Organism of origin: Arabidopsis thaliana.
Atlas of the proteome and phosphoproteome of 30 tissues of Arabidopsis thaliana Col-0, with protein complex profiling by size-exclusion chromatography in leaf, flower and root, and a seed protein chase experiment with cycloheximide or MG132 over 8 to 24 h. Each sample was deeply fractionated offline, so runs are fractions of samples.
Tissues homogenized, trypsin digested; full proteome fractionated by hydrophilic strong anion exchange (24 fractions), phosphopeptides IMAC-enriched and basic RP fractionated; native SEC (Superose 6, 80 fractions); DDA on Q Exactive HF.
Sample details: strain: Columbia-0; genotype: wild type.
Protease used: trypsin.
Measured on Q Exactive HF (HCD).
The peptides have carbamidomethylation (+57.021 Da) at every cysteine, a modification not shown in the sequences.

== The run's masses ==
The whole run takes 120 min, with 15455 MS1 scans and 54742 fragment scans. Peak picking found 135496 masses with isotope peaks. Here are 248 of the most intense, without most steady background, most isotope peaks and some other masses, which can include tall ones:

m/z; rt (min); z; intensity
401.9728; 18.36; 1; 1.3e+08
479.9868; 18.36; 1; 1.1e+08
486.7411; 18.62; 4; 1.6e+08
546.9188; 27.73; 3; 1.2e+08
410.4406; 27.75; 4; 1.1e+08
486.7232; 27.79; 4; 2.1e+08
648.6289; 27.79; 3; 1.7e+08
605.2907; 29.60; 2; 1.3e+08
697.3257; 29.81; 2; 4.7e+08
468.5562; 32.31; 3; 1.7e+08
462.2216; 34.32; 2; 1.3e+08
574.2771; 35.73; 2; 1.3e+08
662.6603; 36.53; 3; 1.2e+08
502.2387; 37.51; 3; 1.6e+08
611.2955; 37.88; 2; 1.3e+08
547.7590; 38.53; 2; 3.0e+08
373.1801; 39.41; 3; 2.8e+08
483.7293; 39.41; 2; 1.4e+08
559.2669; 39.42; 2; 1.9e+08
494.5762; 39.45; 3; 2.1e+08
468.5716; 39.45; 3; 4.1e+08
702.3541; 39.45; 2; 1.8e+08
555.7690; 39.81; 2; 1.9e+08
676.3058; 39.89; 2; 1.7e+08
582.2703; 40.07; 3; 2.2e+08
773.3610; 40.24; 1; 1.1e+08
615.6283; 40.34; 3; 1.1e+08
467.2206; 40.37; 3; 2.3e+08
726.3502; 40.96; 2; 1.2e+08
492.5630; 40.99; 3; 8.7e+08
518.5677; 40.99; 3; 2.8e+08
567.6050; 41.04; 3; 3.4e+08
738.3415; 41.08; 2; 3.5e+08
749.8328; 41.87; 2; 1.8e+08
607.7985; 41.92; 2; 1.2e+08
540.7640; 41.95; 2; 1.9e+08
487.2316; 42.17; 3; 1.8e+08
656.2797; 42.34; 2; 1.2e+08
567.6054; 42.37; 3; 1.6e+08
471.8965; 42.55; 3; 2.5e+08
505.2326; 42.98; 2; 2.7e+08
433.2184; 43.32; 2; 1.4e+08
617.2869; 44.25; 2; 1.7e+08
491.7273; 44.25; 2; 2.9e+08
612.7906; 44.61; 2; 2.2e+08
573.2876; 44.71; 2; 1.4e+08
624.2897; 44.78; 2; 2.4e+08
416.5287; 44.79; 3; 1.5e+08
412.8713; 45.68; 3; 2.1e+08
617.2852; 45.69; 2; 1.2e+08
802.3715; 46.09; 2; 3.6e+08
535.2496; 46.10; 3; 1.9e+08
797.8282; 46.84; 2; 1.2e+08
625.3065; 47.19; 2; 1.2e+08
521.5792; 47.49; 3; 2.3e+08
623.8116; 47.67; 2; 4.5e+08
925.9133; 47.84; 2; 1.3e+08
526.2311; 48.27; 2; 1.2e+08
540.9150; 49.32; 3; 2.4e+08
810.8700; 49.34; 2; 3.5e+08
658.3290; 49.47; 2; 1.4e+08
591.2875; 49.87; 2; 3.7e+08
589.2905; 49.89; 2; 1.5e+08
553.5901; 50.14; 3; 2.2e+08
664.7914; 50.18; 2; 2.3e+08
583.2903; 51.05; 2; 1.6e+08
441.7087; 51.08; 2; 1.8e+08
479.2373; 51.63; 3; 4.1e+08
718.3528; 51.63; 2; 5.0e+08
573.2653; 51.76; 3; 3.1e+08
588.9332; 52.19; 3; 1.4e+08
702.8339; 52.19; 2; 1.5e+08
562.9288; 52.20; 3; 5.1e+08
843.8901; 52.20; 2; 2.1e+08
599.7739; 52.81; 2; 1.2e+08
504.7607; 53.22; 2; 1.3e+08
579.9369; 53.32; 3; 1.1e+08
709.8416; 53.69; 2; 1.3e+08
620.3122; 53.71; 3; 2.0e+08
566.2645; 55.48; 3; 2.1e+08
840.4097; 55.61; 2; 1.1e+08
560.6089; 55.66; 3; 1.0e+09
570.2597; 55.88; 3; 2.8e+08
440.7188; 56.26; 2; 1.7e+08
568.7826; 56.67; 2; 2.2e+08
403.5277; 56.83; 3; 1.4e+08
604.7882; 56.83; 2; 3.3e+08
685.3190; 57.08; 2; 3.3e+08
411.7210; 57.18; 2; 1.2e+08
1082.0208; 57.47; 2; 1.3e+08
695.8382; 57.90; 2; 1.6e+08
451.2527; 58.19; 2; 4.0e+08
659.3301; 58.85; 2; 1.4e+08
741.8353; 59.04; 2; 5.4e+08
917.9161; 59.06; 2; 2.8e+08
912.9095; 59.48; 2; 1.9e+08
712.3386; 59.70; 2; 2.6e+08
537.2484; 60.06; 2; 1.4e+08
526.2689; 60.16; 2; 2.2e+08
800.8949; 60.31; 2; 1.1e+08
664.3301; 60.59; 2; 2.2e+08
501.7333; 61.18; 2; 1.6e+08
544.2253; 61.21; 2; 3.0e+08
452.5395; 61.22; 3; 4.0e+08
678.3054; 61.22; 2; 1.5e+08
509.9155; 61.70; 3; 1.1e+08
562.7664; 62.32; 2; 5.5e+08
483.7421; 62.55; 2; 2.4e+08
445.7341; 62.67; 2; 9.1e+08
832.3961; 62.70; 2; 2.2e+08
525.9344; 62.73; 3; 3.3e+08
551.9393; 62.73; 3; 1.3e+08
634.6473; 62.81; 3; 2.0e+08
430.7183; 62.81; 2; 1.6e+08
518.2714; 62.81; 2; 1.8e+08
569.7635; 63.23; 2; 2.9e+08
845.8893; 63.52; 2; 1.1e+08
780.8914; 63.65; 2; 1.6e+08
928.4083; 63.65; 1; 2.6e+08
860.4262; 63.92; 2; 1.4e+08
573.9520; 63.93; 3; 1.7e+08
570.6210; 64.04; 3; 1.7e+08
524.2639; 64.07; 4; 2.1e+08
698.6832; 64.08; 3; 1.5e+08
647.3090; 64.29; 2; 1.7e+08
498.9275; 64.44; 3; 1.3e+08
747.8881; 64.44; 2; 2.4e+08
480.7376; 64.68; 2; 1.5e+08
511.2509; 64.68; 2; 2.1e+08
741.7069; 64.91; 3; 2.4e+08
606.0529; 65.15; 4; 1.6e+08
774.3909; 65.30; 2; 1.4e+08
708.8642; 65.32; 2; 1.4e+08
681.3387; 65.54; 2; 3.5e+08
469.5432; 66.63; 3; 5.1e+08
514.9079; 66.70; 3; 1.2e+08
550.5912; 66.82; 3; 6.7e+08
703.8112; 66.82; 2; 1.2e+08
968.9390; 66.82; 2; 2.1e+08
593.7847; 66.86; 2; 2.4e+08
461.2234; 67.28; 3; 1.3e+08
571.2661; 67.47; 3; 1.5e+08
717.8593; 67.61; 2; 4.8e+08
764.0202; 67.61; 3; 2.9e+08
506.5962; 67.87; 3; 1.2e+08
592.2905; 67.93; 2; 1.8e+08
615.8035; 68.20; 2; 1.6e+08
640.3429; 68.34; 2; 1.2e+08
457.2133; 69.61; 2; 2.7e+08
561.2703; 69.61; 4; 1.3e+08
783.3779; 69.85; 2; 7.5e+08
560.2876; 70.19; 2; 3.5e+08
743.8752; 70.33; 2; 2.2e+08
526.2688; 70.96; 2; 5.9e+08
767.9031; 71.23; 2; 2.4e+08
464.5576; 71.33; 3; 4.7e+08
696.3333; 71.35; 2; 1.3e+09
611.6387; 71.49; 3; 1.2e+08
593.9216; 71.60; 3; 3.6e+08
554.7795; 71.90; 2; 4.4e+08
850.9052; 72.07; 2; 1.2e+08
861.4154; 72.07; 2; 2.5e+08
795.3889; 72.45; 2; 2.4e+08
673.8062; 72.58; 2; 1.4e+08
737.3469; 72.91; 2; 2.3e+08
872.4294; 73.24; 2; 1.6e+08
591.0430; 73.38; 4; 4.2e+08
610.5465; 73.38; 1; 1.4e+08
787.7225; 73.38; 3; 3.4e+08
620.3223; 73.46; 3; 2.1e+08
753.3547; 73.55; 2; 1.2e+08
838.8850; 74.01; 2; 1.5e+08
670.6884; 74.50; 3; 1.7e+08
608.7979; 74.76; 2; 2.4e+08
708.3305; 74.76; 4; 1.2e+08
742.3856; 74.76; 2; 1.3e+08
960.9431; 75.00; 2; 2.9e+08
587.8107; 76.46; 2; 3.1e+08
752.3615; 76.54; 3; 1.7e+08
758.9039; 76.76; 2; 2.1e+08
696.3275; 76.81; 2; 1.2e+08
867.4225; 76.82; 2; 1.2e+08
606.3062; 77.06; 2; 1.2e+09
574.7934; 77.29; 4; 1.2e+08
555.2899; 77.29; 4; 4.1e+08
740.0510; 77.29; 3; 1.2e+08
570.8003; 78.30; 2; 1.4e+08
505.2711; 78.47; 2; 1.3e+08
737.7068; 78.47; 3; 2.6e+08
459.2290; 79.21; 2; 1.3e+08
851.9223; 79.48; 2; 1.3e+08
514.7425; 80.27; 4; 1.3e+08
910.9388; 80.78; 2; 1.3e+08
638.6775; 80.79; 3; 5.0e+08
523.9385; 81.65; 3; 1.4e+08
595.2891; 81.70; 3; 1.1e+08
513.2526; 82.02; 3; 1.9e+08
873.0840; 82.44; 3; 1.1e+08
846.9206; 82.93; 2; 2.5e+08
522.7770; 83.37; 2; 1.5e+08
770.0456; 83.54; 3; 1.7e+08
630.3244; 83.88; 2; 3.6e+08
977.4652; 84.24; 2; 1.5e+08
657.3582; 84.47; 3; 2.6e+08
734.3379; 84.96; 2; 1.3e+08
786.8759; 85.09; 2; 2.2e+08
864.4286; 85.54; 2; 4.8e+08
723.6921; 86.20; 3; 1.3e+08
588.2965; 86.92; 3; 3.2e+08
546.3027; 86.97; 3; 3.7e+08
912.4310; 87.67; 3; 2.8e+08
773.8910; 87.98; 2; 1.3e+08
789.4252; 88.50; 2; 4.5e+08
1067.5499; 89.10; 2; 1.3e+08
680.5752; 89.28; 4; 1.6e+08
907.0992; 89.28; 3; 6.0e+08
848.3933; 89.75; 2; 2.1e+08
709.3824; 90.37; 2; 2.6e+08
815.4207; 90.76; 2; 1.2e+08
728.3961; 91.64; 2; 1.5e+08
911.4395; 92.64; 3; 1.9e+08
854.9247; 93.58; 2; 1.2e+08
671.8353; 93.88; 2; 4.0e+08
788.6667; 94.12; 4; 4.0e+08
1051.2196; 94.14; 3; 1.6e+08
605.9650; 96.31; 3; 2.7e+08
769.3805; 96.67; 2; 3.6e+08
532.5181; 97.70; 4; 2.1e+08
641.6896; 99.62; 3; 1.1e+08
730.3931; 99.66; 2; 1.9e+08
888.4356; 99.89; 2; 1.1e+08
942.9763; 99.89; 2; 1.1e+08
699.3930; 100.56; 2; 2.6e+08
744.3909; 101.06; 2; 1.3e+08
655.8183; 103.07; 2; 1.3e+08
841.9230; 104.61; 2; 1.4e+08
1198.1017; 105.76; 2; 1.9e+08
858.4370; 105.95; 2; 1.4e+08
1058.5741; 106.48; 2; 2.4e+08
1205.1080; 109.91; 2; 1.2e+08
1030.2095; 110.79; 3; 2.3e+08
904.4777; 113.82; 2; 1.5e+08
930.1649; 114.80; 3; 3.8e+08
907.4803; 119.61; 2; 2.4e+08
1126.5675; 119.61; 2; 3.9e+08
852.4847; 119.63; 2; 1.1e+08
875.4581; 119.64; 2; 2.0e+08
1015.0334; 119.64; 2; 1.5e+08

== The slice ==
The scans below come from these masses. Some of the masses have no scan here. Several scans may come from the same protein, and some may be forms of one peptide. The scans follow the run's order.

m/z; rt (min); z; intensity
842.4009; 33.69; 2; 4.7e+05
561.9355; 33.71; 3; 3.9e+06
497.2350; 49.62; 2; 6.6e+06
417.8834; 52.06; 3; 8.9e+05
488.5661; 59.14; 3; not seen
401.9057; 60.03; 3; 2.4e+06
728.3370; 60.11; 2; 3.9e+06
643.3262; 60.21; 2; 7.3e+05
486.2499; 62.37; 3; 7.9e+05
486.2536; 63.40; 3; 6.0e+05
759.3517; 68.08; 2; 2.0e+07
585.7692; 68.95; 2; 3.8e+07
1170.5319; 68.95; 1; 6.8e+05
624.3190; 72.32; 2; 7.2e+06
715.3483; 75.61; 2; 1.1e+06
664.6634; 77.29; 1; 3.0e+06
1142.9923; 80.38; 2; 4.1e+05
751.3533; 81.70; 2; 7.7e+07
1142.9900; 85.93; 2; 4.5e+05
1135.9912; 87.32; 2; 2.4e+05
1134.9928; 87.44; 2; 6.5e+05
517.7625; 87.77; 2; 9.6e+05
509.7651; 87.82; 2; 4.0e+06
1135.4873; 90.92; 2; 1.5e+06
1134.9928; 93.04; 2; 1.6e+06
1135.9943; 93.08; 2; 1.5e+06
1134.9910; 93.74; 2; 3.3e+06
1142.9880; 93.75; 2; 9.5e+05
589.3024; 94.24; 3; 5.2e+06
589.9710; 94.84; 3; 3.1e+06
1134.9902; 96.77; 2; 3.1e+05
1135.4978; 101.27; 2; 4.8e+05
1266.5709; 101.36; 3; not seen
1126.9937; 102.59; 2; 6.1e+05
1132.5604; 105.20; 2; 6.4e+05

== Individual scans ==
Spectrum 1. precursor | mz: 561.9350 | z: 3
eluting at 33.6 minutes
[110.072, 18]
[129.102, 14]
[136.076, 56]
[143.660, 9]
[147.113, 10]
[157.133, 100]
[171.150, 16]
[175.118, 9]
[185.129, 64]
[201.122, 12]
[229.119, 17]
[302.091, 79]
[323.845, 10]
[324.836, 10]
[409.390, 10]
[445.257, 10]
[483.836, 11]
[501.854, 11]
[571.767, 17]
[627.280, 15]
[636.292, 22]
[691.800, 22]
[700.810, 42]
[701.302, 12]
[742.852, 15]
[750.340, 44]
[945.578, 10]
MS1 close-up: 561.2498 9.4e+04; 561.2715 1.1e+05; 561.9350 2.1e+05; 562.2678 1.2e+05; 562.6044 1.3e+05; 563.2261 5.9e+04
Sequences that fit:
1. ALVEETTDHQDVNGR (prob. 90%)
Assigned peaks: 110.072 -> immonium H, 157.133 -> a2, 175.118 -> y1, 185.129 -> b2, 229.119 -> VE internal, 445.257 -> y4, 571.767 -> y10++, 627.280 -> y11-H2O++, 636.292 -> y11++, 691.800 -> y12-H2O++, 700.810 -> y12++, 750.340 -> y13++

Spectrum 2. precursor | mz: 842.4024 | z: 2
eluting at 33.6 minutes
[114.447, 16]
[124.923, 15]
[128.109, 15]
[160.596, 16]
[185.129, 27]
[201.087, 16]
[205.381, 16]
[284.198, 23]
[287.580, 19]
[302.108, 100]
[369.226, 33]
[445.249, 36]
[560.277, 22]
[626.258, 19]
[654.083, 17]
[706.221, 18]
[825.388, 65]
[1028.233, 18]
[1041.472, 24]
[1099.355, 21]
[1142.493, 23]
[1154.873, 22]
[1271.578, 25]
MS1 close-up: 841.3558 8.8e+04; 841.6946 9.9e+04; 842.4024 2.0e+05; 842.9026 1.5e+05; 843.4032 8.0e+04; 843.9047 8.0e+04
Sequences that fit:
1. ALVEETTDHQDVNGR (prob. 99%)
Assigned peaks: 185.129 -> b2, 284.198 -> b3, 445.249 -> y4, 560.277 -> y5, 825.388 -> y7, 1041.472 -> y9, 1271.578 -> y11

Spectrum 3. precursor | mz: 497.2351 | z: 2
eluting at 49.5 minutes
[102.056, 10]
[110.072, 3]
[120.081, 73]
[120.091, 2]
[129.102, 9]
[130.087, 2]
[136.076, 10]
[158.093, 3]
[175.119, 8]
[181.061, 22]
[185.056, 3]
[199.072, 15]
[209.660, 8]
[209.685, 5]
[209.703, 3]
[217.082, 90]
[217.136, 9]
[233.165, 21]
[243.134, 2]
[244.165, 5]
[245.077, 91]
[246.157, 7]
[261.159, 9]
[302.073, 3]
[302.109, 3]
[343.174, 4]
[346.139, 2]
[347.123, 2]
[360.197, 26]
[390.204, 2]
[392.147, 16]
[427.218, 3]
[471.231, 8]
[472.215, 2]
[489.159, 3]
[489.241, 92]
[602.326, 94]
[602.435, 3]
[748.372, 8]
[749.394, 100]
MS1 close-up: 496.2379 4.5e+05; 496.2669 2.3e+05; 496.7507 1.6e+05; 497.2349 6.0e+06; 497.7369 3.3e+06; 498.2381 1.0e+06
Sequences that fit:
1. DEFLENAR (prob. 99%)
Assigned peaks: 102.056 -> immonium E, 120.081 -> immonium F, 158.093 -> y1-NH3, 175.119 -> y1, 217.082 -> a2, 233.165 -> FL-CO internal, 243.134 -> LE internal, 245.077 -> b2, 246.157 -> y2, 261.159 -> FL internal, 343.174 -> y3-NH3, 360.197 -> y3, 390.204 -> EFL internal, 392.147 -> b3, 471.231 -> y4-H2O, 472.215 -> y4-NH3, 489.241 -> y4, 602.326 -> y5, 749.394 -> y6

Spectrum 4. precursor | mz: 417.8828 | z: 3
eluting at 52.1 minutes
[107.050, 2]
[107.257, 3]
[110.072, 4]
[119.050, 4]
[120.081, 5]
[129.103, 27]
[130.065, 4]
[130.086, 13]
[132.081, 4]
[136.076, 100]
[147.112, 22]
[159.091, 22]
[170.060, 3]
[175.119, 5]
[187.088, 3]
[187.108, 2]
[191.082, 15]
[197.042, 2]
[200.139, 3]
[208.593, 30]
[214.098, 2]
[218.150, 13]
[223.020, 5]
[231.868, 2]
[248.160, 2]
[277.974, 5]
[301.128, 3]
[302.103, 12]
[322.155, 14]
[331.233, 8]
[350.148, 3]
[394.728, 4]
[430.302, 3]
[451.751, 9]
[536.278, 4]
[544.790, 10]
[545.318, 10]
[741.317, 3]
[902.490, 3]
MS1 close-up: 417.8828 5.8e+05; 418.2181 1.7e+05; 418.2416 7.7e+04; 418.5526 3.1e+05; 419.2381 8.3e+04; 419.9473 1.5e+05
Sequences that fit:
1. YWNDKDVLAK (prob. 99%)
Assigned peaks: 129.103 -> y1-H2O, 130.086 -> y1-NH3, 136.076 -> immonium Y, 147.112 -> y1, 159.091 -> immonium W, 200.139 -> y2-H2O, 218.150 -> y2, 301.128 -> WN internal, 322.155 -> a2, 331.233 -> y3, 350.148 -> b2, 394.728 -> y7++, 430.302 -> y4, 451.751 -> y8++, 536.278 -> y9-NH3++, 544.790 -> y9++, 902.490 -> y8

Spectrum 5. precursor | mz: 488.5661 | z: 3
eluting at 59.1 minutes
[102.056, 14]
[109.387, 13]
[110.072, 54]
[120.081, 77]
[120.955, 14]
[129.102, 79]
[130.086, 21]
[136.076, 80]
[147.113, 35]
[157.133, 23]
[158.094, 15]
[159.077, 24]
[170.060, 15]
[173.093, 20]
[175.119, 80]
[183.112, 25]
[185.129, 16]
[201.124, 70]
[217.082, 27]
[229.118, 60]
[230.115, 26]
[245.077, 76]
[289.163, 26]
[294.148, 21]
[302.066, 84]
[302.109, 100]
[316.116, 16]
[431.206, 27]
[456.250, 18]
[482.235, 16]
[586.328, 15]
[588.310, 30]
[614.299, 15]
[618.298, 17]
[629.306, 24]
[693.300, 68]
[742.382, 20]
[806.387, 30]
Sequences that fit:
1. LDEATQLFDHM[+15.9949]K (prob. 95%)
Assigned peaks: 102.056 -> immonium E, 110.072 -> immonium H, 120.081 -> immonium F, 129.102 -> y1-H2O, 130.086 -> y1-NH3, 147.113 -> y1, 201.124 -> a2, 229.118 -> b2, 294.148 -> y2, 316.116 -> DEA internal, 431.206 -> y3, 482.235 -> y4-CH4SO, 629.306 -> y5-CH4SO, 693.300 -> y5, 806.387 -> y6

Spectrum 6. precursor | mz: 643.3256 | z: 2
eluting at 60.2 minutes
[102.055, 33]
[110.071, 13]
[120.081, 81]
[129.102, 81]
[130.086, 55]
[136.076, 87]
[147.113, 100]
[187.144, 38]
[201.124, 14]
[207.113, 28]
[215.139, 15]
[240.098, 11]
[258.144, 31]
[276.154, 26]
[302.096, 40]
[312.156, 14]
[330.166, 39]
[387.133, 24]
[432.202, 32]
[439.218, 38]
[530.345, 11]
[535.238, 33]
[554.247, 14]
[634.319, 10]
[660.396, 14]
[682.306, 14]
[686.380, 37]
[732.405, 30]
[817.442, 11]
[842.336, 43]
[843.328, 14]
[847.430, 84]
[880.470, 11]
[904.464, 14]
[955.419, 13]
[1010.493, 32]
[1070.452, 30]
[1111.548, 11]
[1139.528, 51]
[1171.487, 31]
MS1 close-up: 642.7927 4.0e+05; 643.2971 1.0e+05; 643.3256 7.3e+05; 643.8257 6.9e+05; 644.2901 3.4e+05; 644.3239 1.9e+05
Sequences that fit:
1. RFLLSDDYEK (prob. 99%)
Assigned peaks: 102.055 -> immonium E, 120.081 -> immonium F, 129.102 -> y1-H2O, 130.086 -> y1-NH3, 136.076 -> immonium Y, 147.113 -> y1, 201.124 -> LS internal, 258.144 -> y2-H2O, 276.154 -> y2, 439.218 -> y3, 530.345 -> b4, 554.247 -> y4, 634.319 -> precursor-H2O++, 732.405 -> b6, 847.430 -> b7, 1010.493 -> b8, 1111.548 -> a9, 1139.528 -> b9

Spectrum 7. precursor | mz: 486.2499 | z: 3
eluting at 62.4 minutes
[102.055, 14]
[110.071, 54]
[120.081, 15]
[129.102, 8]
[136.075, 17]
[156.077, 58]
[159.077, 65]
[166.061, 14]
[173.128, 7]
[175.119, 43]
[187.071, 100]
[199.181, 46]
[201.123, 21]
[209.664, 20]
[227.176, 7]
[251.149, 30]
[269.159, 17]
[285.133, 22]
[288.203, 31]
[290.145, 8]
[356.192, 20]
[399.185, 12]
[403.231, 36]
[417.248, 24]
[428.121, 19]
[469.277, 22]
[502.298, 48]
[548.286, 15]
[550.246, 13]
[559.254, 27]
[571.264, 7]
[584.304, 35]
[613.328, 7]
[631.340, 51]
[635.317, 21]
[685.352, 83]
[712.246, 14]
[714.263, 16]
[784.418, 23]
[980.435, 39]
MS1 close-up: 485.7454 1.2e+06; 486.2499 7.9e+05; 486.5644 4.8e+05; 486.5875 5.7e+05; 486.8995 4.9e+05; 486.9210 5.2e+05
Sequences that fit:
1. LLLHSEESMELR (prob. 90%)
Assigned peaks: 102.055 -> immonium E, 110.071 -> immonium H, 175.119 -> y1, 199.181 -> a2, 227.176 -> b2, 288.203 -> y2, 417.248 -> y3, 548.286 -> y4, 550.246 -> y9-H2O++, 559.254 -> y9++, 635.317 -> y5, 980.435 -> y8
Likely interfering peptide: FHPDGCLEVIDR [z=3] - 285.133 -> b2, 290.145 -> y2, 403.231 -> y3, 502.298 -> y4, 631.340 -> y5, 714.263 -> b6

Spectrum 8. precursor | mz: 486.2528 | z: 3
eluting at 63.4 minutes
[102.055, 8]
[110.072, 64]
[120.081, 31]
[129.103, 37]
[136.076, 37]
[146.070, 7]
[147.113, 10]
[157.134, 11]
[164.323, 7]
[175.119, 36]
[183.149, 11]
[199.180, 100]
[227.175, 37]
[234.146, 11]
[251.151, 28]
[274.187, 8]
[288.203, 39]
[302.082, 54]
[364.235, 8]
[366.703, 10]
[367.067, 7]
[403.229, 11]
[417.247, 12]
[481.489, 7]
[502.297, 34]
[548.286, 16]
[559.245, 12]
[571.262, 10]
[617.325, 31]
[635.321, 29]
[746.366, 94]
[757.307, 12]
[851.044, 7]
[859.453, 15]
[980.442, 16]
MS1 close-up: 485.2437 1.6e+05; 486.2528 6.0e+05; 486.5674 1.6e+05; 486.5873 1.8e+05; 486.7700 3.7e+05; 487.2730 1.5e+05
Same precursor as scan 7. The peaks in common include that scan's b2, y1, y2, y3, y4, y5, y8 and y9++.
Sequences that fit:
1. LLLHSEESMELR (prob. 99%)
Assigned peaks: 102.055 -> immonium E, 110.072 -> immonium H, 175.119 -> y1, 199.180 -> a2, 227.175 -> b2, 251.151 -> LH internal, 288.203 -> y2, 364.235 -> LLH internal, 417.247 -> y3, 548.286 -> y4, 559.245 -> y9++, 635.321 -> y5, 980.442 -> y8

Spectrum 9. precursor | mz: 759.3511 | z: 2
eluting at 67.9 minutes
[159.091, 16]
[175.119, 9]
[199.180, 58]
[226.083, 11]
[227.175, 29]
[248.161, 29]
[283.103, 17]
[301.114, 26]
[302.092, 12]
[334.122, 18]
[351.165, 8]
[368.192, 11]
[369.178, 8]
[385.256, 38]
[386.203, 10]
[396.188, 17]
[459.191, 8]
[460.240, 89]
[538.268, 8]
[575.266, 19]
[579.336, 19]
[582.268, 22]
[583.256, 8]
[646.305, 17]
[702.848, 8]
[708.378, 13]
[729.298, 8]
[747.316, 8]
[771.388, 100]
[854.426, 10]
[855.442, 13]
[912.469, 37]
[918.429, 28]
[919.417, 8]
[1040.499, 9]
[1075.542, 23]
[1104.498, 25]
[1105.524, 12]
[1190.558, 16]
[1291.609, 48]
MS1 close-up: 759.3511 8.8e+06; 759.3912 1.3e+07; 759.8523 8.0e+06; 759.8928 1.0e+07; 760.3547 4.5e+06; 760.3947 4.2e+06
Sequences that fit:
1. ENGLWM[+15.9949]PVDPDTK (prob. 99%)
Assigned peaks: 159.091 -> immonium W, 226.083 -> b2-H2O, 248.161 -> y2, 283.103 -> b3-H2O, 301.114 -> b3, 334.122 -> WM[+15.9949] internal, 386.203 -> y7++, 396.188 -> b4-H2O, 459.191 -> M[+15.9949]PVD internal, 460.240 -> y4, 575.266 -> y5, 582.268 -> b5-H2O, 583.256 -> b5-NH3, 729.298 -> b6-H2O, 747.316 -> b6, 771.388 -> y7, 854.426 -> y8-CH4SO, 918.429 -> y8, 1040.499 -> y9-CH4SO, 1104.498 -> y9
Likely interfering peptide: ILTDYGFEGHPLR [z=2] - 175.119 -> y1, 227.175 -> b2, 385.256 -> y3, 579.336 -> y5, 708.378 -> y6, 855.442 -> y7, 912.469 -> y8, 1190.558 -> y10, 1291.609 -> y11

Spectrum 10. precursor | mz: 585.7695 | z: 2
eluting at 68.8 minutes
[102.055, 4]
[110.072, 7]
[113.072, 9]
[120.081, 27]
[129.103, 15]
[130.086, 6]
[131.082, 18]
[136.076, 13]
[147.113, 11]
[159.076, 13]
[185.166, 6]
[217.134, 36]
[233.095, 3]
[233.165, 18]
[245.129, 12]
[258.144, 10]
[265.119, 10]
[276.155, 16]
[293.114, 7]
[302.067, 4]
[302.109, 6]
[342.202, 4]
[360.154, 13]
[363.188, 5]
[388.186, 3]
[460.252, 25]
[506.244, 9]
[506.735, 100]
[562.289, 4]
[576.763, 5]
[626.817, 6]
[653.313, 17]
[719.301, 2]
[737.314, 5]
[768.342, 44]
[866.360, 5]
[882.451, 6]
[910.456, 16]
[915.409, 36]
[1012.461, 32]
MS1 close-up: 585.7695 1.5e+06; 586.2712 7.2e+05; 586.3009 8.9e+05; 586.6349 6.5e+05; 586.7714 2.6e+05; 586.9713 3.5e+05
Sequences that fit:
1. GTPFDFTEEK (prob. 99%)
Assigned peaks: 102.055 -> immonium E, 120.081 -> immonium F, 129.103 -> y1-H2O, 130.086 -> y1-NH3, 131.082 -> a2, 147.113 -> y1, 159.076 -> b2, 217.134 -> PF-CO internal, 245.129 -> PF internal, 258.144 -> y2-H2O, 276.155 -> y2, 360.154 -> PFD internal, 506.244 -> y4, 506.735 -> y8++, 576.763 -> precursor-H2O++, 653.313 -> y5, 737.314 -> PFDFTE internal, 768.342 -> y6, 915.409 -> y7, 1012.461 -> y8

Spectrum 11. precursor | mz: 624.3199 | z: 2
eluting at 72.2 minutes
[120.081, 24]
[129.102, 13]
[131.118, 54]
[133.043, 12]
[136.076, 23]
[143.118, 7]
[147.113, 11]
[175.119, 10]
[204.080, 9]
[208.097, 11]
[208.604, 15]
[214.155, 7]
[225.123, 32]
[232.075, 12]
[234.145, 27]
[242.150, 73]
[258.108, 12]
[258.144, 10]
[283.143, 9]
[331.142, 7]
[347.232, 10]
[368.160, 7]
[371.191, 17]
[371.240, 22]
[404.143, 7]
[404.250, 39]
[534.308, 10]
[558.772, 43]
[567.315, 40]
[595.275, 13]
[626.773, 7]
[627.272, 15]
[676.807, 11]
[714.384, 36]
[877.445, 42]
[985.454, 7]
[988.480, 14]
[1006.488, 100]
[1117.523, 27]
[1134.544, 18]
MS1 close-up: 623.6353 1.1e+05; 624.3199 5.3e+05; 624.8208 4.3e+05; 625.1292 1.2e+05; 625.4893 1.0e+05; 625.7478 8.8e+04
Sequences that fit:
1. IQEYFYGLSK (prob. 99%)
Assigned peaks: 120.081 -> immonium F, 129.102 -> y1-H2O, 136.076 -> immonium Y, 147.113 -> y1, 214.155 -> a2, 225.123 -> b2-NH3, 234.145 -> y2, 242.150 -> b2, 258.108 -> QE internal, 258.144 -> GLS internal, 347.232 -> y3, 368.160 -> FYG internal, 371.191 -> b3, 404.250 -> y4, 558.772 -> y9-H2O++, 567.315 -> y5, 714.384 -> y6, 877.445 -> y7, 988.480 -> y8-H2O, 1006.488 -> y8, 1117.523 -> y9-NH3, 1134.544 -> y9

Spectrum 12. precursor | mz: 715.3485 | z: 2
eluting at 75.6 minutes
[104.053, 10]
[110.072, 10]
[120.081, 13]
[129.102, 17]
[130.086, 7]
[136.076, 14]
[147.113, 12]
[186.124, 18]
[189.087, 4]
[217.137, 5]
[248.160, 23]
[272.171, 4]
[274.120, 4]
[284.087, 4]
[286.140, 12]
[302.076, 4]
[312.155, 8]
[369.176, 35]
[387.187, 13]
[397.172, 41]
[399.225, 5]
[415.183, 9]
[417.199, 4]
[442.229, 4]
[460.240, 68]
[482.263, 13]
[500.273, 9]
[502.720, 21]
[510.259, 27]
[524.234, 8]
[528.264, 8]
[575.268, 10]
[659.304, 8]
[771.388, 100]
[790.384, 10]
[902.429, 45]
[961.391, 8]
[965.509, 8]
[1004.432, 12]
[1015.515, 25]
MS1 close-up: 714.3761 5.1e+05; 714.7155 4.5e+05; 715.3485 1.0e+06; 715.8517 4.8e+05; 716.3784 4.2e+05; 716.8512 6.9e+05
Sequences that fit:
1. EN[+0.9840]GLLMPVDPDTK (prob. 98%)
Assigned peaks: 104.053 -> immonium M, 129.102 -> y1-H2O, 130.086 -> y1-NH3, 147.113 -> y1, 248.160 -> y2, 284.087 -> b3-H2O, 286.140 -> N[+0.9840]GL internal, 312.155 -> PVD internal, 387.187 -> a4, 397.172 -> b4-H2O, 399.225 -> N[+0.9840]GLL internal, 415.183 -> b4, 442.229 -> y4-H2O, 460.240 -> y4, 500.273 -> a5, 510.259 -> b5-H2O, 524.234 -> PVDPD internal, 528.264 -> b5, 575.268 -> y5, 659.304 -> b6, 771.388 -> y7, 902.429 -> y8, 1015.515 -> y9

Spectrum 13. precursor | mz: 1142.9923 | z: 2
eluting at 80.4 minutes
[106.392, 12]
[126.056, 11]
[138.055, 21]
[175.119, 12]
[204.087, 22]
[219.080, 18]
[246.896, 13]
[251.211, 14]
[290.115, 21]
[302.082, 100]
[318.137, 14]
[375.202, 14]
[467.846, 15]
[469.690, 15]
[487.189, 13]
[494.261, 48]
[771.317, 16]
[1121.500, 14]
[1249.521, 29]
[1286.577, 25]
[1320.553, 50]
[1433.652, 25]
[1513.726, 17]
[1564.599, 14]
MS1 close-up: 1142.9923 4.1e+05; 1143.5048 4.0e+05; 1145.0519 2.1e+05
Sequences that fit:
1. AM[+15.9949]ALNM[+15.9949]GMLASYDQSAEYMR (prob. 50%)
2. AM[+15.9949]ALNMGM[+15.9949]LASYDQSAEYMR (prob. 40%)
The doubt is over which residue is modified.
Assigned peaks, taking the likeliest candidate: 175.119 -> y1, 219.080 -> b2, 290.115 -> b3, 1249.521 -> y10, 1286.577 -> b12, 1320.553 -> y11, 1433.652 -> y12

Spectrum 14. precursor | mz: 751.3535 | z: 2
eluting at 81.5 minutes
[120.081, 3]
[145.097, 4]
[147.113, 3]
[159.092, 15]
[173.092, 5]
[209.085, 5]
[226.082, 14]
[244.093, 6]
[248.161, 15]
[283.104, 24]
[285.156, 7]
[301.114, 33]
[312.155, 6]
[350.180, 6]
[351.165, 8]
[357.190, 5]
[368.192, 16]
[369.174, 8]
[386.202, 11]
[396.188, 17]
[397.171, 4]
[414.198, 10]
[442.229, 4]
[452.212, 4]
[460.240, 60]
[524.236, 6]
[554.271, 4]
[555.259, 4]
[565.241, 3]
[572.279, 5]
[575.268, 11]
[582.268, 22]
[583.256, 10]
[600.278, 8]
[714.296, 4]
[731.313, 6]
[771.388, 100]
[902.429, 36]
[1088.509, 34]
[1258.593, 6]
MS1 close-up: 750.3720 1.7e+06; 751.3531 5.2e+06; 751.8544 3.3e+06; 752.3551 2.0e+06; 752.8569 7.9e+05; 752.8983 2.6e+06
Relative to scan 9, the neutral mass is about 16.00 Da lighter. Recurring here: scan 9's b3, y2, y4, y5 and y7. Moved by the same mass: scan 9's b6 to 731.313, y8 to 902.429, y9 to 1088.509.
Sequences that fit:
1. ENGLWMPVDPDTK (prob. 99%)
Assigned peaks: 147.113 -> y1, 159.092 -> immonium W, 226.082 -> b2-H2O, 244.093 -> b2, 248.161 -> y2, 283.104 -> b3-H2O, 285.156 -> NGL internal, 301.114 -> b3, 312.155 -> PVD internal, 357.190 -> GLW internal, 386.202 -> a4, 396.188 -> b4-H2O, 397.171 -> b4-NH3, 414.198 -> b4, 442.229 -> y4-H2O, 460.240 -> y4, 524.236 -> PVDPD internal, 572.279 -> a5, 575.268 -> y5, 582.268 -> b5-H2O, 583.256 -> b5-NH3, 600.278 -> b5, 714.296 -> b6-NH3, 731.313 -> b6, 771.388 -> y7, 902.429 -> y8, 1088.509 -> y9

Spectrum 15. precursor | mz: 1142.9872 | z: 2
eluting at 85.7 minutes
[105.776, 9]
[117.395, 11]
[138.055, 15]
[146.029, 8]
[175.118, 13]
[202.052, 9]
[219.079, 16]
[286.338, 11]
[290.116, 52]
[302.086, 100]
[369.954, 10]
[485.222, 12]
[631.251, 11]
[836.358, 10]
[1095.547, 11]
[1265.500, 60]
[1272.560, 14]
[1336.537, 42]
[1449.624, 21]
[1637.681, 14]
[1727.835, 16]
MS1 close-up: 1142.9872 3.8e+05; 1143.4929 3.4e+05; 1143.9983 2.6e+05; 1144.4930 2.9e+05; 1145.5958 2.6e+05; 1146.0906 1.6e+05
Sequences that fit:
1. AM[+15.9949]ALNMGMLASYDQSAEYM[+15.9949]R (prob. 90%)
Assigned peaks: 175.118 -> y1, 219.079 -> b2, 290.116 -> b3, 485.222 -> y3, 631.251 -> b6-NH3, 836.358 -> b8, 1265.500 -> y10, 1336.537 -> y11, 1449.624 -> y12, 1637.681 -> y14

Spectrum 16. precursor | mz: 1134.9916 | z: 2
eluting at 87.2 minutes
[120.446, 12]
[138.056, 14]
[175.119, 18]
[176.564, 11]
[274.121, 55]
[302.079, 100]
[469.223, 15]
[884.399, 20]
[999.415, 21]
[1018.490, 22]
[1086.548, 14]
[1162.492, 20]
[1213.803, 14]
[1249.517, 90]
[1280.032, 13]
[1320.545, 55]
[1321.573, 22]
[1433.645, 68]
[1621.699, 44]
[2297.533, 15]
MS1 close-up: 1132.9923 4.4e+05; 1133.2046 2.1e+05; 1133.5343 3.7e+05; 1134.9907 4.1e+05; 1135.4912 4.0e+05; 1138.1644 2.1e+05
Against scan 15, this peptide measures about 15.99 Da lighter. Recurring here: that scan's y1. Shifted by that mass: that scan's b3 to 274.121, y3 to 469.223, y10 to 1249.517, y11 to 1320.545, y12 to 1433.645.
Sequences that fit:
1. AMALNM[+15.9949]GMLASYDQSAEYMR (prob. 98%)
Assigned peaks: 175.119 -> y1, 274.121 -> b3, 469.223 -> y3, 884.399 -> y7, 999.415 -> y8, 1162.492 -> y9, 1249.517 -> y10, 1320.545 -> y11, 1433.645 -> y12, 1621.699 -> y14

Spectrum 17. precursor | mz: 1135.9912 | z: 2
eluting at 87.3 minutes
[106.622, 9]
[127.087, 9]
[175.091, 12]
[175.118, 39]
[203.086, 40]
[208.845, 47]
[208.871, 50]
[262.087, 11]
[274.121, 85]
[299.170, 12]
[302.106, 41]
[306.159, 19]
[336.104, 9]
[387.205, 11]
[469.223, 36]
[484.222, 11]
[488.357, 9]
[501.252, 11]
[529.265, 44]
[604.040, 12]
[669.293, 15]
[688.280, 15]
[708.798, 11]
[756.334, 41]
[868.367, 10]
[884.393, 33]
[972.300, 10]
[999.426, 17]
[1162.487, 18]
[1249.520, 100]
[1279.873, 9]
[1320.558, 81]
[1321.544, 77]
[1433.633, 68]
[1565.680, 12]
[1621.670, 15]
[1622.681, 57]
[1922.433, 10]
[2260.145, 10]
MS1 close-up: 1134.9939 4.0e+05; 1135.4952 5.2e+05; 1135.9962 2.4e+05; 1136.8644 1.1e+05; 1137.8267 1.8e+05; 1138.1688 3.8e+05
Sequences that fit:
1. AMALNM[+15.9949]GMLASYDQSAEYMR isolated at M+2 (prob. 85%)
2. AMALNMGM[+15.9949]LASYDQSAEYMR isolated at M+2 (prob. 10%)
The doubt is over which residue is modified.
Assigned peaks, taking the likeliest candidate: 175.091 -> a2, 175.118 -> y1, 203.086 -> b2, 262.087 -> NM[+15.9949] internal, 274.121 -> b3, 299.170 -> ALN internal, 306.159 -> y2, 336.104 -> M[+15.9949]GM internal, 387.205 -> b4, 469.223 -> y3, 484.222 -> b5-NH3, 501.252 -> b5, 669.293 -> y5, 688.280 -> b7-NH3, 708.798 -> y12-NH3++, 756.334 -> y6, 884.393 -> y7, 999.426 -> y8, 1162.487 -> y9, 1249.520 -> y10, 1320.558 -> y11, 1433.633 -> y12, 1621.670 -> y14, 1622.681 -> y14 isotope

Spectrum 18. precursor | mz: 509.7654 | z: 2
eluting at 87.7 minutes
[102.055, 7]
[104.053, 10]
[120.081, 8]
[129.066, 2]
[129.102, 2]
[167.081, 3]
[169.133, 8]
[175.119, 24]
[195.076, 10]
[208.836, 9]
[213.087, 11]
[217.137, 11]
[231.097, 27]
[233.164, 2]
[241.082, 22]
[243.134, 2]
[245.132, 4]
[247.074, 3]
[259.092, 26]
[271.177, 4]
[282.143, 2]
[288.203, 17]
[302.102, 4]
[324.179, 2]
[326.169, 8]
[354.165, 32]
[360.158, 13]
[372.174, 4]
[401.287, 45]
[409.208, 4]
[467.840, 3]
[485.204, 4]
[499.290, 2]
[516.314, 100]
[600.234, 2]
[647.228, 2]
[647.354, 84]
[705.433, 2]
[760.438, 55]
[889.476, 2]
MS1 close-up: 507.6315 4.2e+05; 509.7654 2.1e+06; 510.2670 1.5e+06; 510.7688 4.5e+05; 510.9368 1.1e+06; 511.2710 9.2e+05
Sequences that fit:
1. EELMDLIR (prob. 99%)
Assigned peaks: 102.055 -> a1, 104.053 -> immonium M, 175.119 -> y1, 217.137 -> LM-CO internal, 231.097 -> a2, 241.082 -> b2-H2O, 243.134 -> EL internal, 245.132 -> LM internal, 247.074 -> MD internal, 259.092 -> b2, 271.177 -> y2-NH3, 288.203 -> y2, 324.179 -> y5++, 354.165 -> b3-H2O, 360.158 -> LMD internal, 372.174 -> b3, 401.287 -> y3, 485.204 -> b4-H2O, 499.290 -> y4-NH3, 516.314 -> y4, 600.234 -> b5-H2O, 647.354 -> y5, 760.438 -> y6, 889.476 -> y7

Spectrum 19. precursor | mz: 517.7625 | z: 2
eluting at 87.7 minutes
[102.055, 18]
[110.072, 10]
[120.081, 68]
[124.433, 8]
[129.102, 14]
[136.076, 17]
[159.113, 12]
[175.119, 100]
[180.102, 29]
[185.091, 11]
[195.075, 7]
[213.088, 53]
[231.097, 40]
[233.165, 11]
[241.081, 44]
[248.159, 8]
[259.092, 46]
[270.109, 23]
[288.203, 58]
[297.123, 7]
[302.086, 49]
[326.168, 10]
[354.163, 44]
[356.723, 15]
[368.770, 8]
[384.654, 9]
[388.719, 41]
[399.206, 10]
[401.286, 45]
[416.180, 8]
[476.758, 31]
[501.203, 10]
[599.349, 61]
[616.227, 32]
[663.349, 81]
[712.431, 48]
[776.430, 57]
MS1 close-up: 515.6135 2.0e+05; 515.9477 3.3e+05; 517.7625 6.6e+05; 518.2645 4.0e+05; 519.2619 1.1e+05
Relative to scan 18, this peptide measures about 15.99 Da heavier. The peaks in common include that scan's b2, y1, y2 and y3. Shifted by that mass: that scan's y5 to 663.349, y6 to 776.430.
Sequences that fit:
1. EELM[+15.9949]DLIR (prob. 98%)
Assigned peaks: 102.055 -> a1, 175.119 -> y1, 231.097 -> a2, 241.081 -> b2-H2O, 259.092 -> b2, 288.203 -> y2, 354.163 -> b3-H2O, 356.723 -> y6-CH4SO++, 388.719 -> y6++, 401.286 -> y3, 501.203 -> b4-H2O, 599.349 -> y5-CH4SO, 616.227 -> b5-H2O, 663.349 -> y5, 712.431 -> y6-CH4SO, 776.430 -> y6

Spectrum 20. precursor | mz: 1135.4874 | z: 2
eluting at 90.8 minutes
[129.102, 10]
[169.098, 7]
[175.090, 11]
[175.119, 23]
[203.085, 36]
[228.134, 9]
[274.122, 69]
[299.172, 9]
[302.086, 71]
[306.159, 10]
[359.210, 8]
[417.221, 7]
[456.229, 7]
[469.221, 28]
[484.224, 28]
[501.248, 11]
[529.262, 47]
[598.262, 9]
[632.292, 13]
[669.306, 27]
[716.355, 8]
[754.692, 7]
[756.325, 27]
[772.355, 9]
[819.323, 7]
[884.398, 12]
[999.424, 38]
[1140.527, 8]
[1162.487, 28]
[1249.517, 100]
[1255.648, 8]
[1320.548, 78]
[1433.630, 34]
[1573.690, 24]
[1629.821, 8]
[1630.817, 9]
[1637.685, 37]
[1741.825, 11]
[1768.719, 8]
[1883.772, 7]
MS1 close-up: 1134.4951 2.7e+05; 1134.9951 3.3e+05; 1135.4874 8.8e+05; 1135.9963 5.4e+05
Sequences that fit:
1. AMALNMGM[+15.9949]LASYDQSAEYMR isolated at M+1 (prob. 99%)
Assigned peaks: 175.090 -> a2, 175.119 -> y1, 203.085 -> b2, 228.134 -> LN internal, 274.122 -> b3, 299.172 -> ALN internal, 306.159 -> y2, 469.221 -> y3, 484.224 -> b5-NH3, 501.248 -> b5, 598.262 -> y4, 632.292 -> b6, 669.306 -> y5, 756.325 -> y6, 819.323 -> b8-NH3, 884.398 -> y7, 999.424 -> y8, 1162.487 -> y9, 1249.517 -> y10, 1320.548 -> y11, 1433.630 -> y12, 1573.690 -> y14-CH4SO, 1637.685 -> y14, 1768.719 -> y15

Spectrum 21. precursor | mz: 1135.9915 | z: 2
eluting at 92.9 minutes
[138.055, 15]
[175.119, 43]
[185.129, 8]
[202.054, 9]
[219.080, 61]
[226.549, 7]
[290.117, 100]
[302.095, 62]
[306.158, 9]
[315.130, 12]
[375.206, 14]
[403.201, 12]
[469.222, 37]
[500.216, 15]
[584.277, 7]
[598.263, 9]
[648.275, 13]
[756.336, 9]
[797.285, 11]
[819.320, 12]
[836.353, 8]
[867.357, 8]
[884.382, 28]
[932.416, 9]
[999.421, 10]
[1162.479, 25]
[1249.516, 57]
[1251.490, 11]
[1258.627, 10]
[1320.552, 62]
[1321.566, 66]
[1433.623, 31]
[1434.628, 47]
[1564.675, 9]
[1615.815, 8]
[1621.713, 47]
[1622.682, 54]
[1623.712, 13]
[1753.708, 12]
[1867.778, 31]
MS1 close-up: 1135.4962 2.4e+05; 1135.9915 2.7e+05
Sequences that fit:
1. AM[+15.9949]ALNMGMLASYDQSAEYMR isolated at M+2 (prob. 95%)
2. AM[+15.9949]ALN[+0.9840]MGMLASYDQSAEYMR isolated at M+1 (prob. 5%)
A deamidated peptide is hard to tell from a heavier isotope of the unmodified one.
Assigned peaks, taking the likeliest candidate: 175.119 -> y1, 185.129 -> AL internal, 219.080 -> b2, 290.117 -> b3, 306.158 -> y2, 375.206 -> a4, 403.201 -> b4, 469.222 -> y3, 500.216 -> b5-NH3, 598.263 -> y4, 648.275 -> b6, 756.336 -> y6, 819.320 -> b8-NH3, 836.353 -> b8, 867.357 -> y7-NH3, 884.382 -> y7, 999.421 -> y8, 1162.479 -> y9, 1249.516 -> y10, 1320.552 -> y11, 1321.566 -> y11 isotope, 1433.623 -> y12, 1434.628 -> y12 isotope, 1564.675 -> y13, 1621.713 -> y14

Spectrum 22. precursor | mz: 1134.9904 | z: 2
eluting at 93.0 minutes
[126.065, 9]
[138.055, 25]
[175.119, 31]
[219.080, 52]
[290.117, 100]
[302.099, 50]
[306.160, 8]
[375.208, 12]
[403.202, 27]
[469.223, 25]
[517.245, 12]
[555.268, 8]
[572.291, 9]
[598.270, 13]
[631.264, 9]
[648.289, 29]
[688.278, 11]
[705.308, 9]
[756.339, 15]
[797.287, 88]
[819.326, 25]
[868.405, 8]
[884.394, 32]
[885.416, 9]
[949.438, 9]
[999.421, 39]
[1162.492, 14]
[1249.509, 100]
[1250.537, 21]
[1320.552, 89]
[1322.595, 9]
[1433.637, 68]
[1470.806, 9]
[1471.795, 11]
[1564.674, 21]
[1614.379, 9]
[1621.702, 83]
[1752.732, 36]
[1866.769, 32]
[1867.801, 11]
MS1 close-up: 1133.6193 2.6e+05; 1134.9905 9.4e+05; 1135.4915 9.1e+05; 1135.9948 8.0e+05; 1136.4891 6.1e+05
The same precursor as scan 16, but 6 min later. A modification may sit on another residue here, which would move the fragments between the two sites. Recurring here: scan 16's y3, y7, y8, y9, y10, y11, y12 and y14.
Sequences that fit:
1. AM[+15.9949]ALNMGMLASYDQSAEYMR (prob. 99%)
Assigned peaks: 175.119 -> y1, 219.080 -> b2, 290.117 -> b3, 306.160 -> y2, 375.208 -> a4, 403.202 -> b4, 469.223 -> y3, 517.245 -> b5, 598.270 -> y4, 631.264 -> b6-NH3, 648.289 -> b6, 688.278 -> b7-NH3, 705.308 -> b7, 756.339 -> y6, 819.326 -> b8-NH3, 884.394 -> y7, 949.438 -> b9, 999.421 -> y8, 1162.492 -> y9, 1249.509 -> y10, 1320.552 -> y11, 1433.637 -> y12, 1564.674 -> y13, 1621.702 -> y14, 1752.732 -> y15, 1866.769 -> y16

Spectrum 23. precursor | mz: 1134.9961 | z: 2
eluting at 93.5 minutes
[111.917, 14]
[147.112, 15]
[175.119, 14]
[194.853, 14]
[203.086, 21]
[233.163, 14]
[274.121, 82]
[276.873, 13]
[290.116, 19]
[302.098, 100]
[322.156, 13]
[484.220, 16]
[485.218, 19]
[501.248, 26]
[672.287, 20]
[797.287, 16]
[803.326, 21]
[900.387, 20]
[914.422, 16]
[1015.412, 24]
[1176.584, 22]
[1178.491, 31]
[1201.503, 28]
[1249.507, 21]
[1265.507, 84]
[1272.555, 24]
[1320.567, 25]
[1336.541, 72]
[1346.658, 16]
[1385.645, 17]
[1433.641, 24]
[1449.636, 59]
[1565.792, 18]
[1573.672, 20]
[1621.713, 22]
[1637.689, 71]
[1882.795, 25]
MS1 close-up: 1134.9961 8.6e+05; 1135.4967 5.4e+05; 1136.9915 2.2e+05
Relative to scan 15, the neutral mass is about 15.98 Da lighter. Recurring here: that scan's y1, y3, y10, y11, y12 and y14.
Sequences that fit:
1. AMALNMGMLASYDQSAEYM[+15.9949]R (prob. 99%)
Assigned peaks: 175.119 -> y1, 203.086 -> b2, 274.121 -> b3, 322.156 -> y2, 484.220 -> b5-NH3, 485.218 -> y3, 501.248 -> b5, 672.287 -> b7-NH3, 803.326 -> b8-NH3, 900.387 -> y7, 1015.412 -> y8, 1178.491 -> y9, 1201.503 -> y10-CH4SO, 1265.507 -> y10, 1272.555 -> y11-CH4SO, 1336.541 -> y11, 1449.636 -> y12, 1637.689 -> y14, 1882.795 -> y16

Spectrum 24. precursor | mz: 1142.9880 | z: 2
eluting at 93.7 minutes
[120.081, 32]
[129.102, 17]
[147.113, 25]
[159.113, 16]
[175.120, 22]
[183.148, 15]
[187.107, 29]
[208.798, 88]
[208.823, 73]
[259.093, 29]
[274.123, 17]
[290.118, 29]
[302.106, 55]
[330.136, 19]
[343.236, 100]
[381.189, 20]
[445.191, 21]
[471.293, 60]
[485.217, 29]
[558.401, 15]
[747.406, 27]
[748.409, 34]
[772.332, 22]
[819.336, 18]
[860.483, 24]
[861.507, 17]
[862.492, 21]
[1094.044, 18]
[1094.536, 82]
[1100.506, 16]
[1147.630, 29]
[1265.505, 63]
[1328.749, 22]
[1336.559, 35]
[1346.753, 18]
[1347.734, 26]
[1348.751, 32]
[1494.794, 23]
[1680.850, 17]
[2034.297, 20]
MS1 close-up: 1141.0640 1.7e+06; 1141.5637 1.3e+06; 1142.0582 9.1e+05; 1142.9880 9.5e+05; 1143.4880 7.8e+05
Sequences that fit:
1. AMALNM[+15.9949]GMLASYDQSAEYM[+15.9949]R (prob. 45%)
2. AMALNMGM[+15.9949]LASYDQSAEYM[+15.9949]R (prob. 40%)
3. something else (prob. 15%)
The doubt is over which residue is modified.
Assigned peaks, taking the likeliest candidate: 175.120 -> y1, 274.123 -> b3, 485.217 -> y3, 772.332 -> y6, 1265.505 -> y10, 1336.559 -> y11

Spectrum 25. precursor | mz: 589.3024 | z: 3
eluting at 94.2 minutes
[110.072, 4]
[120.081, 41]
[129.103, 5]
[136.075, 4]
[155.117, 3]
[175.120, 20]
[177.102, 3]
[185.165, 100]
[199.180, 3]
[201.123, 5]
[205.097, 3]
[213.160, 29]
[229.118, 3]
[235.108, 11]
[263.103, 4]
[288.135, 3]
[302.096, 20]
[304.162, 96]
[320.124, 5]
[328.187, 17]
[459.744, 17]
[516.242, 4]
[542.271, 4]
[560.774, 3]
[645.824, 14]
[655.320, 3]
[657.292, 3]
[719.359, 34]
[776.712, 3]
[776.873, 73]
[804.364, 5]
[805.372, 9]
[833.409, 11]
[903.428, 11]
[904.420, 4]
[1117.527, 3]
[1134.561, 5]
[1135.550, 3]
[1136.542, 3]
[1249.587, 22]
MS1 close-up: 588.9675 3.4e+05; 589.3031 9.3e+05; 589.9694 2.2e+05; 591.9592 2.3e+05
Sequences that fit:
1. VIDFGLSDFVRPDER isolated at M+1 (prob. 99%)
Assigned peaks: 120.081 -> immonium F, 175.120 -> y1, 177.102 -> FG-CO internal, 185.165 -> a2, 201.123 -> LS internal, 205.097 -> FG internal, 213.160 -> b2, 229.118 -> ID internal, 235.108 -> DF-CO internal, 263.103 -> DF internal, 304.162 -> y2, 320.124 -> DFG internal, 328.187 -> b3, 459.744 -> y7++, 516.242 -> y4, 560.774 -> y9++, 645.824 -> y11++, 655.320 -> y5-NH3, 719.359 -> y12++, 776.873 -> y13++, 833.409 -> y14++

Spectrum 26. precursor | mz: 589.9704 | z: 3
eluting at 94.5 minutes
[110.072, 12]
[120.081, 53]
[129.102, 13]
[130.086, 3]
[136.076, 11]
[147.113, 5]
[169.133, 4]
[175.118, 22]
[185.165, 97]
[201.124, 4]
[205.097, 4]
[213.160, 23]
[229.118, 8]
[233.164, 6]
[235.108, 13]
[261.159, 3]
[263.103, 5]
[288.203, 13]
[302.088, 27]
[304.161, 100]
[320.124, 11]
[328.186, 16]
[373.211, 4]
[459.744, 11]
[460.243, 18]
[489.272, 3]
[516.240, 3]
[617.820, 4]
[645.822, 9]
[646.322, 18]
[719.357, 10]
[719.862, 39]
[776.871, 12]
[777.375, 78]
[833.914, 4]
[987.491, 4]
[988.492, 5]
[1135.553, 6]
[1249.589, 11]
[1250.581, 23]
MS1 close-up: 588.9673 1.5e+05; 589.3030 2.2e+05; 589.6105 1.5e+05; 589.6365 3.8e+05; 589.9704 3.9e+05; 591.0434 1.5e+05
Sequences that fit:
1. VIDFGLSDFVRPDER isolated at M+3 (prob. 99%)
Assigned peaks: 120.081 -> immonium F, 175.118 -> y1, 185.165 -> a2, 201.124 -> LS internal, 205.097 -> FG internal, 213.160 -> b2, 229.118 -> ID internal, 235.108 -> DF-CO internal, 263.103 -> DF internal, 304.161 -> y2, 320.124 -> DFG internal, 328.186 -> b3, 459.744 -> y7++, 460.243 -> y7++ isotope, 516.240 -> y4, 645.822 -> y11++, 646.322 -> y11++ isotope, 719.357 -> y12++, 719.862 -> y12++ isotope, 776.871 -> y13++, 777.375 -> y13++ isotope

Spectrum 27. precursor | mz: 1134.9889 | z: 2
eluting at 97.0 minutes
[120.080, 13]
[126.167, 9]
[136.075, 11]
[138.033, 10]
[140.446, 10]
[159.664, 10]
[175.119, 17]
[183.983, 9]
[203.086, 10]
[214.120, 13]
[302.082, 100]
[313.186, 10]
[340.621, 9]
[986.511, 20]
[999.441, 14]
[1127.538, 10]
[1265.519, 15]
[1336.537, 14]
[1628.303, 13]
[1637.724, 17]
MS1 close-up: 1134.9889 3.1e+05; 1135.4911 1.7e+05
The same precursor as scan 23, but 4 min later. Shared peaks include scan 23's b2, y1, y10, y11 and y14.
Sequences that fit:
1. AMALNMGMLASYDQSAEYM[+15.9949]R (prob. 90%)
Assigned peaks: 136.075 -> immonium Y, 175.119 -> y1, 203.086 -> b2, 1265.519 -> y10, 1336.537 -> y11, 1637.724 -> y14

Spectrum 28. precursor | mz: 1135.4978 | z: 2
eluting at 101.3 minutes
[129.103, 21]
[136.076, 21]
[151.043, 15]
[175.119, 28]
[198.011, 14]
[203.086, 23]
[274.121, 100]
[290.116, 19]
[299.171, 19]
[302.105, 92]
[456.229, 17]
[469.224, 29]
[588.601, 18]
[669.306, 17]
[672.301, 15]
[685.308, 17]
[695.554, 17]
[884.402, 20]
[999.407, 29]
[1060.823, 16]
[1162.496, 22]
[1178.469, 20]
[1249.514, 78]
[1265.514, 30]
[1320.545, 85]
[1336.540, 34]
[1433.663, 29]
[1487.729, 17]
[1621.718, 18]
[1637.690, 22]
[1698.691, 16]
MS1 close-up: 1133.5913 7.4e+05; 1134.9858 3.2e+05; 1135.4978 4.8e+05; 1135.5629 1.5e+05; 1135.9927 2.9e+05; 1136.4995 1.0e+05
Sequences that fit:
1. AMALNMGM[+15.9949]LASYDQSAEYMR isolated at M+1 (prob. 65%)
2. AMALNM[+15.9949]GMLASYDQSAEYMR isolated at M+1 (prob. 35%)
The doubt is over which residue is modified.
Assigned peaks, taking the likeliest candidate: 136.076 -> immonium Y, 175.119 -> y1, 203.086 -> b2, 274.121 -> b3, 299.171 -> ALN internal, 469.224 -> y3, 669.306 -> y5, 884.402 -> y7, 999.407 -> y8, 1162.496 -> y9, 1249.514 -> y10, 1320.545 -> y11, 1433.663 -> y12, 1637.690 -> y14

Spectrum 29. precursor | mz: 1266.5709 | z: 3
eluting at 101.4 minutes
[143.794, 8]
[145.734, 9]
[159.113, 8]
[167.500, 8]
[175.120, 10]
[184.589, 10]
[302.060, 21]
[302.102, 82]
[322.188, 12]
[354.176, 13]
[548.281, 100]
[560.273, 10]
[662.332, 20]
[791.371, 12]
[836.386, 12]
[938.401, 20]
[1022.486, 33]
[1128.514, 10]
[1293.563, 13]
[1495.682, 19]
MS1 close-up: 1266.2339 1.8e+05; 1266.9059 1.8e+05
Sequences that fit:
1. SVPTGSHEGGLPNFDPQQYMQTMQQVM[+15.9949]ENPEFR isolated at M+2 (prob. 70%)
2. SVPTGSHEGGLPNFDPQQYMQTM[+15.9949]QQVMENPEFR isolated at M+2 (prob. 5%)
3. SVPTGSHEGGLPNFDPQQYM[+15.9949]QTMQQVMENPEFR isolated at M+2 (prob. 5%)
4. something else (prob. 20%)
The doubt is over which residue is modified.
Assigned peaks, taking the likeliest candidate: 159.113 -> a2, 175.120 -> y1, 322.188 -> y2, 354.176 -> PQQ internal, 548.281 -> y4, 560.273 -> b12++, 662.332 -> y5, 791.371 -> y6, 938.401 -> y7, 1022.486 -> b11, 1495.682 -> b15

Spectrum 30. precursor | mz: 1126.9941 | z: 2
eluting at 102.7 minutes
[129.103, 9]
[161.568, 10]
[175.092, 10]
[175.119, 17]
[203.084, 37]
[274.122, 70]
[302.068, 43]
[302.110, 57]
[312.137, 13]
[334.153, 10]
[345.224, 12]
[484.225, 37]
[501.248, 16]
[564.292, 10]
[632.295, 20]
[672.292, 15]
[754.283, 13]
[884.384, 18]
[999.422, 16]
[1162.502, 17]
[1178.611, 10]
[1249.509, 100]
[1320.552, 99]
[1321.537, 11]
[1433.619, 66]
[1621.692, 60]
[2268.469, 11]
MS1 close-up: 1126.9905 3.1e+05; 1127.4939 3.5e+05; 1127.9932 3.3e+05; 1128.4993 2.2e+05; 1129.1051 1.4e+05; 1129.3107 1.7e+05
Relative to scan 27, this peptide measures about 15.99 Da lighter. Shared peaks include scan 27's b2 and y1. Moved by the same mass: that scan's y10 to 1249.509, y11 to 1320.552.
Sequences that fit:
1. AMALNMGMLASYDQSAEYMR (prob. 99%)
Assigned peaks: 175.092 -> a2, 175.119 -> y1, 203.084 -> b2, 274.122 -> b3, 484.225 -> b5-NH3, 501.248 -> b5, 632.295 -> b6, 672.292 -> b7-NH3, 884.384 -> y7, 999.422 -> y8, 1162.502 -> y9, 1249.509 -> y10, 1320.552 -> y11, 1433.619 -> y12, 1621.692 -> y14

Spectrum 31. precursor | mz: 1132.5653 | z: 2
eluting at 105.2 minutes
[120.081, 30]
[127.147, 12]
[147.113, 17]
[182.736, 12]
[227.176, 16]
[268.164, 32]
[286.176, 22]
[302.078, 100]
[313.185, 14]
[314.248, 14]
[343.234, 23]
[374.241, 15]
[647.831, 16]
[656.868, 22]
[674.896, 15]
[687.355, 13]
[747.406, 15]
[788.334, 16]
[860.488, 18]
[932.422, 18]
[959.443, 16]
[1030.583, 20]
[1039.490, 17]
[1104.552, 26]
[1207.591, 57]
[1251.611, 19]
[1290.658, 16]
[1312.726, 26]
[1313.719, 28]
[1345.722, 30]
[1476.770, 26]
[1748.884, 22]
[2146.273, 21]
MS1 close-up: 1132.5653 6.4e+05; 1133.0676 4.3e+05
Sequences that fit:
1. SVEEASNAMSLDGIIFEGAPVK (prob. 90%)
Assigned peaks: 120.081 -> immonium F, 147.113 -> y1, 268.164 -> APV internal, 343.234 -> y3, 374.241 -> IIF internal, 747.406 -> y7, 788.334 -> b8, 860.488 -> y8, 1030.583 -> y10, 1039.490 -> y20++, 1345.722 -> y13, 1476.770 -> y14, 1748.884 -> y17

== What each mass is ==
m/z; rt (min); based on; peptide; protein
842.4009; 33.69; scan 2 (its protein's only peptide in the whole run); ALVEETTDHQDVNGR; GAUT15 (rests on one peptide)
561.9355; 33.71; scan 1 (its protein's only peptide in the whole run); ALVEETTDHQDVNGR; GAUT15 (rests on one peptide)
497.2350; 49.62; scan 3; DEFLENAR; TIF3E1
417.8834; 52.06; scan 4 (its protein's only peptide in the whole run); YWNDKDVLAK; AKR2B (rests on one peptide)
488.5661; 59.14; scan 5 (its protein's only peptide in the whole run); LDEATQLFDHM[+15.9949]K; At4g01570 (rests on one peptide)
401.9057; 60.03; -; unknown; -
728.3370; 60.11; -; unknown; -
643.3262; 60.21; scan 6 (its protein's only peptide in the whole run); RFLLSDDYEK; Alpha/beta-Hydrolases superfamily protein (F4JKN4) (rests on one peptide)
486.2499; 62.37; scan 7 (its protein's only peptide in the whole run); LLLHSEESMELR; VAL1 (rests on one peptide)
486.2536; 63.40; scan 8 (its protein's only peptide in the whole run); LLLHSEESMELR; VAL1 (rests on one peptide)
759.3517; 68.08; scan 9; ENGLWM[+15.9949]PVDPDTK; TIF3B1
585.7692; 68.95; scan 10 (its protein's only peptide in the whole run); GTPFDFTEEK; Aldose 1-epimerase (A0A384KAZ8) (rests on one peptide)
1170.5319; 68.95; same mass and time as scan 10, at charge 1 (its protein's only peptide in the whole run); GTPFDFTEEK; Aldose 1-epimerase (A0A384KAZ8) (rests on one peptide)
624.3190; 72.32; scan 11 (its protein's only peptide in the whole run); IQEYFYGLSK; CLPS3 (rests on one peptide)
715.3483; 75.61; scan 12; EN[+0.9840]GLLMPVDPDTK; a variant or close relative of TIF3B1
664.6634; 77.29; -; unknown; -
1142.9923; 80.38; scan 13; AM[+15.9949]ALNM[+15.9949]GMLASYDQSAEYMR (site uncertain); DTC
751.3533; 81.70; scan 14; ENGLWMPVDPDTK; TIF3B1
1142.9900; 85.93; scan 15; AM[+15.9949]ALNMGMLASYDQSAEYM[+15.9949]R; DTC
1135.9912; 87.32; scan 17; AMALNM[+15.9949]GMLASYDQSAEYMR isolated at M+2 (site uncertain); DTC
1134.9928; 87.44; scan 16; AMALNM[+15.9949]GMLASYDQSAEYMR; DTC
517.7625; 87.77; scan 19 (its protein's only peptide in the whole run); EELM[+15.9949]DLIR; POT4 (rests on one peptide)
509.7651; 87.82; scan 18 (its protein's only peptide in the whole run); EELMDLIR; POT4 (rests on one peptide)
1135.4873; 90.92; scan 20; AMALNMGM[+15.9949]LASYDQSAEYMR isolated at M+1; DTC
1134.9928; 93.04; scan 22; AM[+15.9949]ALNMGMLASYDQSAEYMR; DTC
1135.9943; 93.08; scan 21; AM[+15.9949]ALNMGMLASYDQSAEYMR isolated at M+2; DTC
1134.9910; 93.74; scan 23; AMALNMGMLASYDQSAEYM[+15.9949]R; DTC
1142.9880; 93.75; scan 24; AMALNM[+15.9949]GMLASYDQSAEYM[+15.9949]R (site uncertain); DTC
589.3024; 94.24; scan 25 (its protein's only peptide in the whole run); VIDFGLSDFVRPDER isolated at M+1; CRK2 (rests on one peptide)
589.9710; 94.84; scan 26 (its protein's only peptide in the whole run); VIDFGLSDFVRPDER isolated at M+3; CRK2 (rests on one peptide)
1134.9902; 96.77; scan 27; AMALNMGMLASYDQSAEYM[+15.9949]R; DTC
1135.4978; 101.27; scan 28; AMALNMGM[+15.9949]LASYDQSAEYMR isolated at M+1 (site uncertain); DTC
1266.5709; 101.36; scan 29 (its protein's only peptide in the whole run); SVPTGSHEGGLPNFDPQQYMQTMQQVM[+15.9949]ENPEFR isolated at M+2 (site uncertain); AKR2B (rests on one peptide)
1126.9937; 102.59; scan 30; AMALNMGMLASYDQSAEYMR; DTC
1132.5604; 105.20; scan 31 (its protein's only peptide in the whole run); SVEEASNAMSLDGIIFEGAPVK; U2AF65A (rests on one peptide)

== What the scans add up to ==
- Scans 4 and 29: 2 peptides of Ankyrin repeat domain-containing protein 2B (AKR2B, Q29Q26). These scans cover residues 88-120 and 183-192 of its 344 residues.
- Scans 9, 12 and 14: 2 peptides of Eukaryotic translation initiation factor 3 subunit B (TIF3B1, Q9C5Z1) or of its close relatives.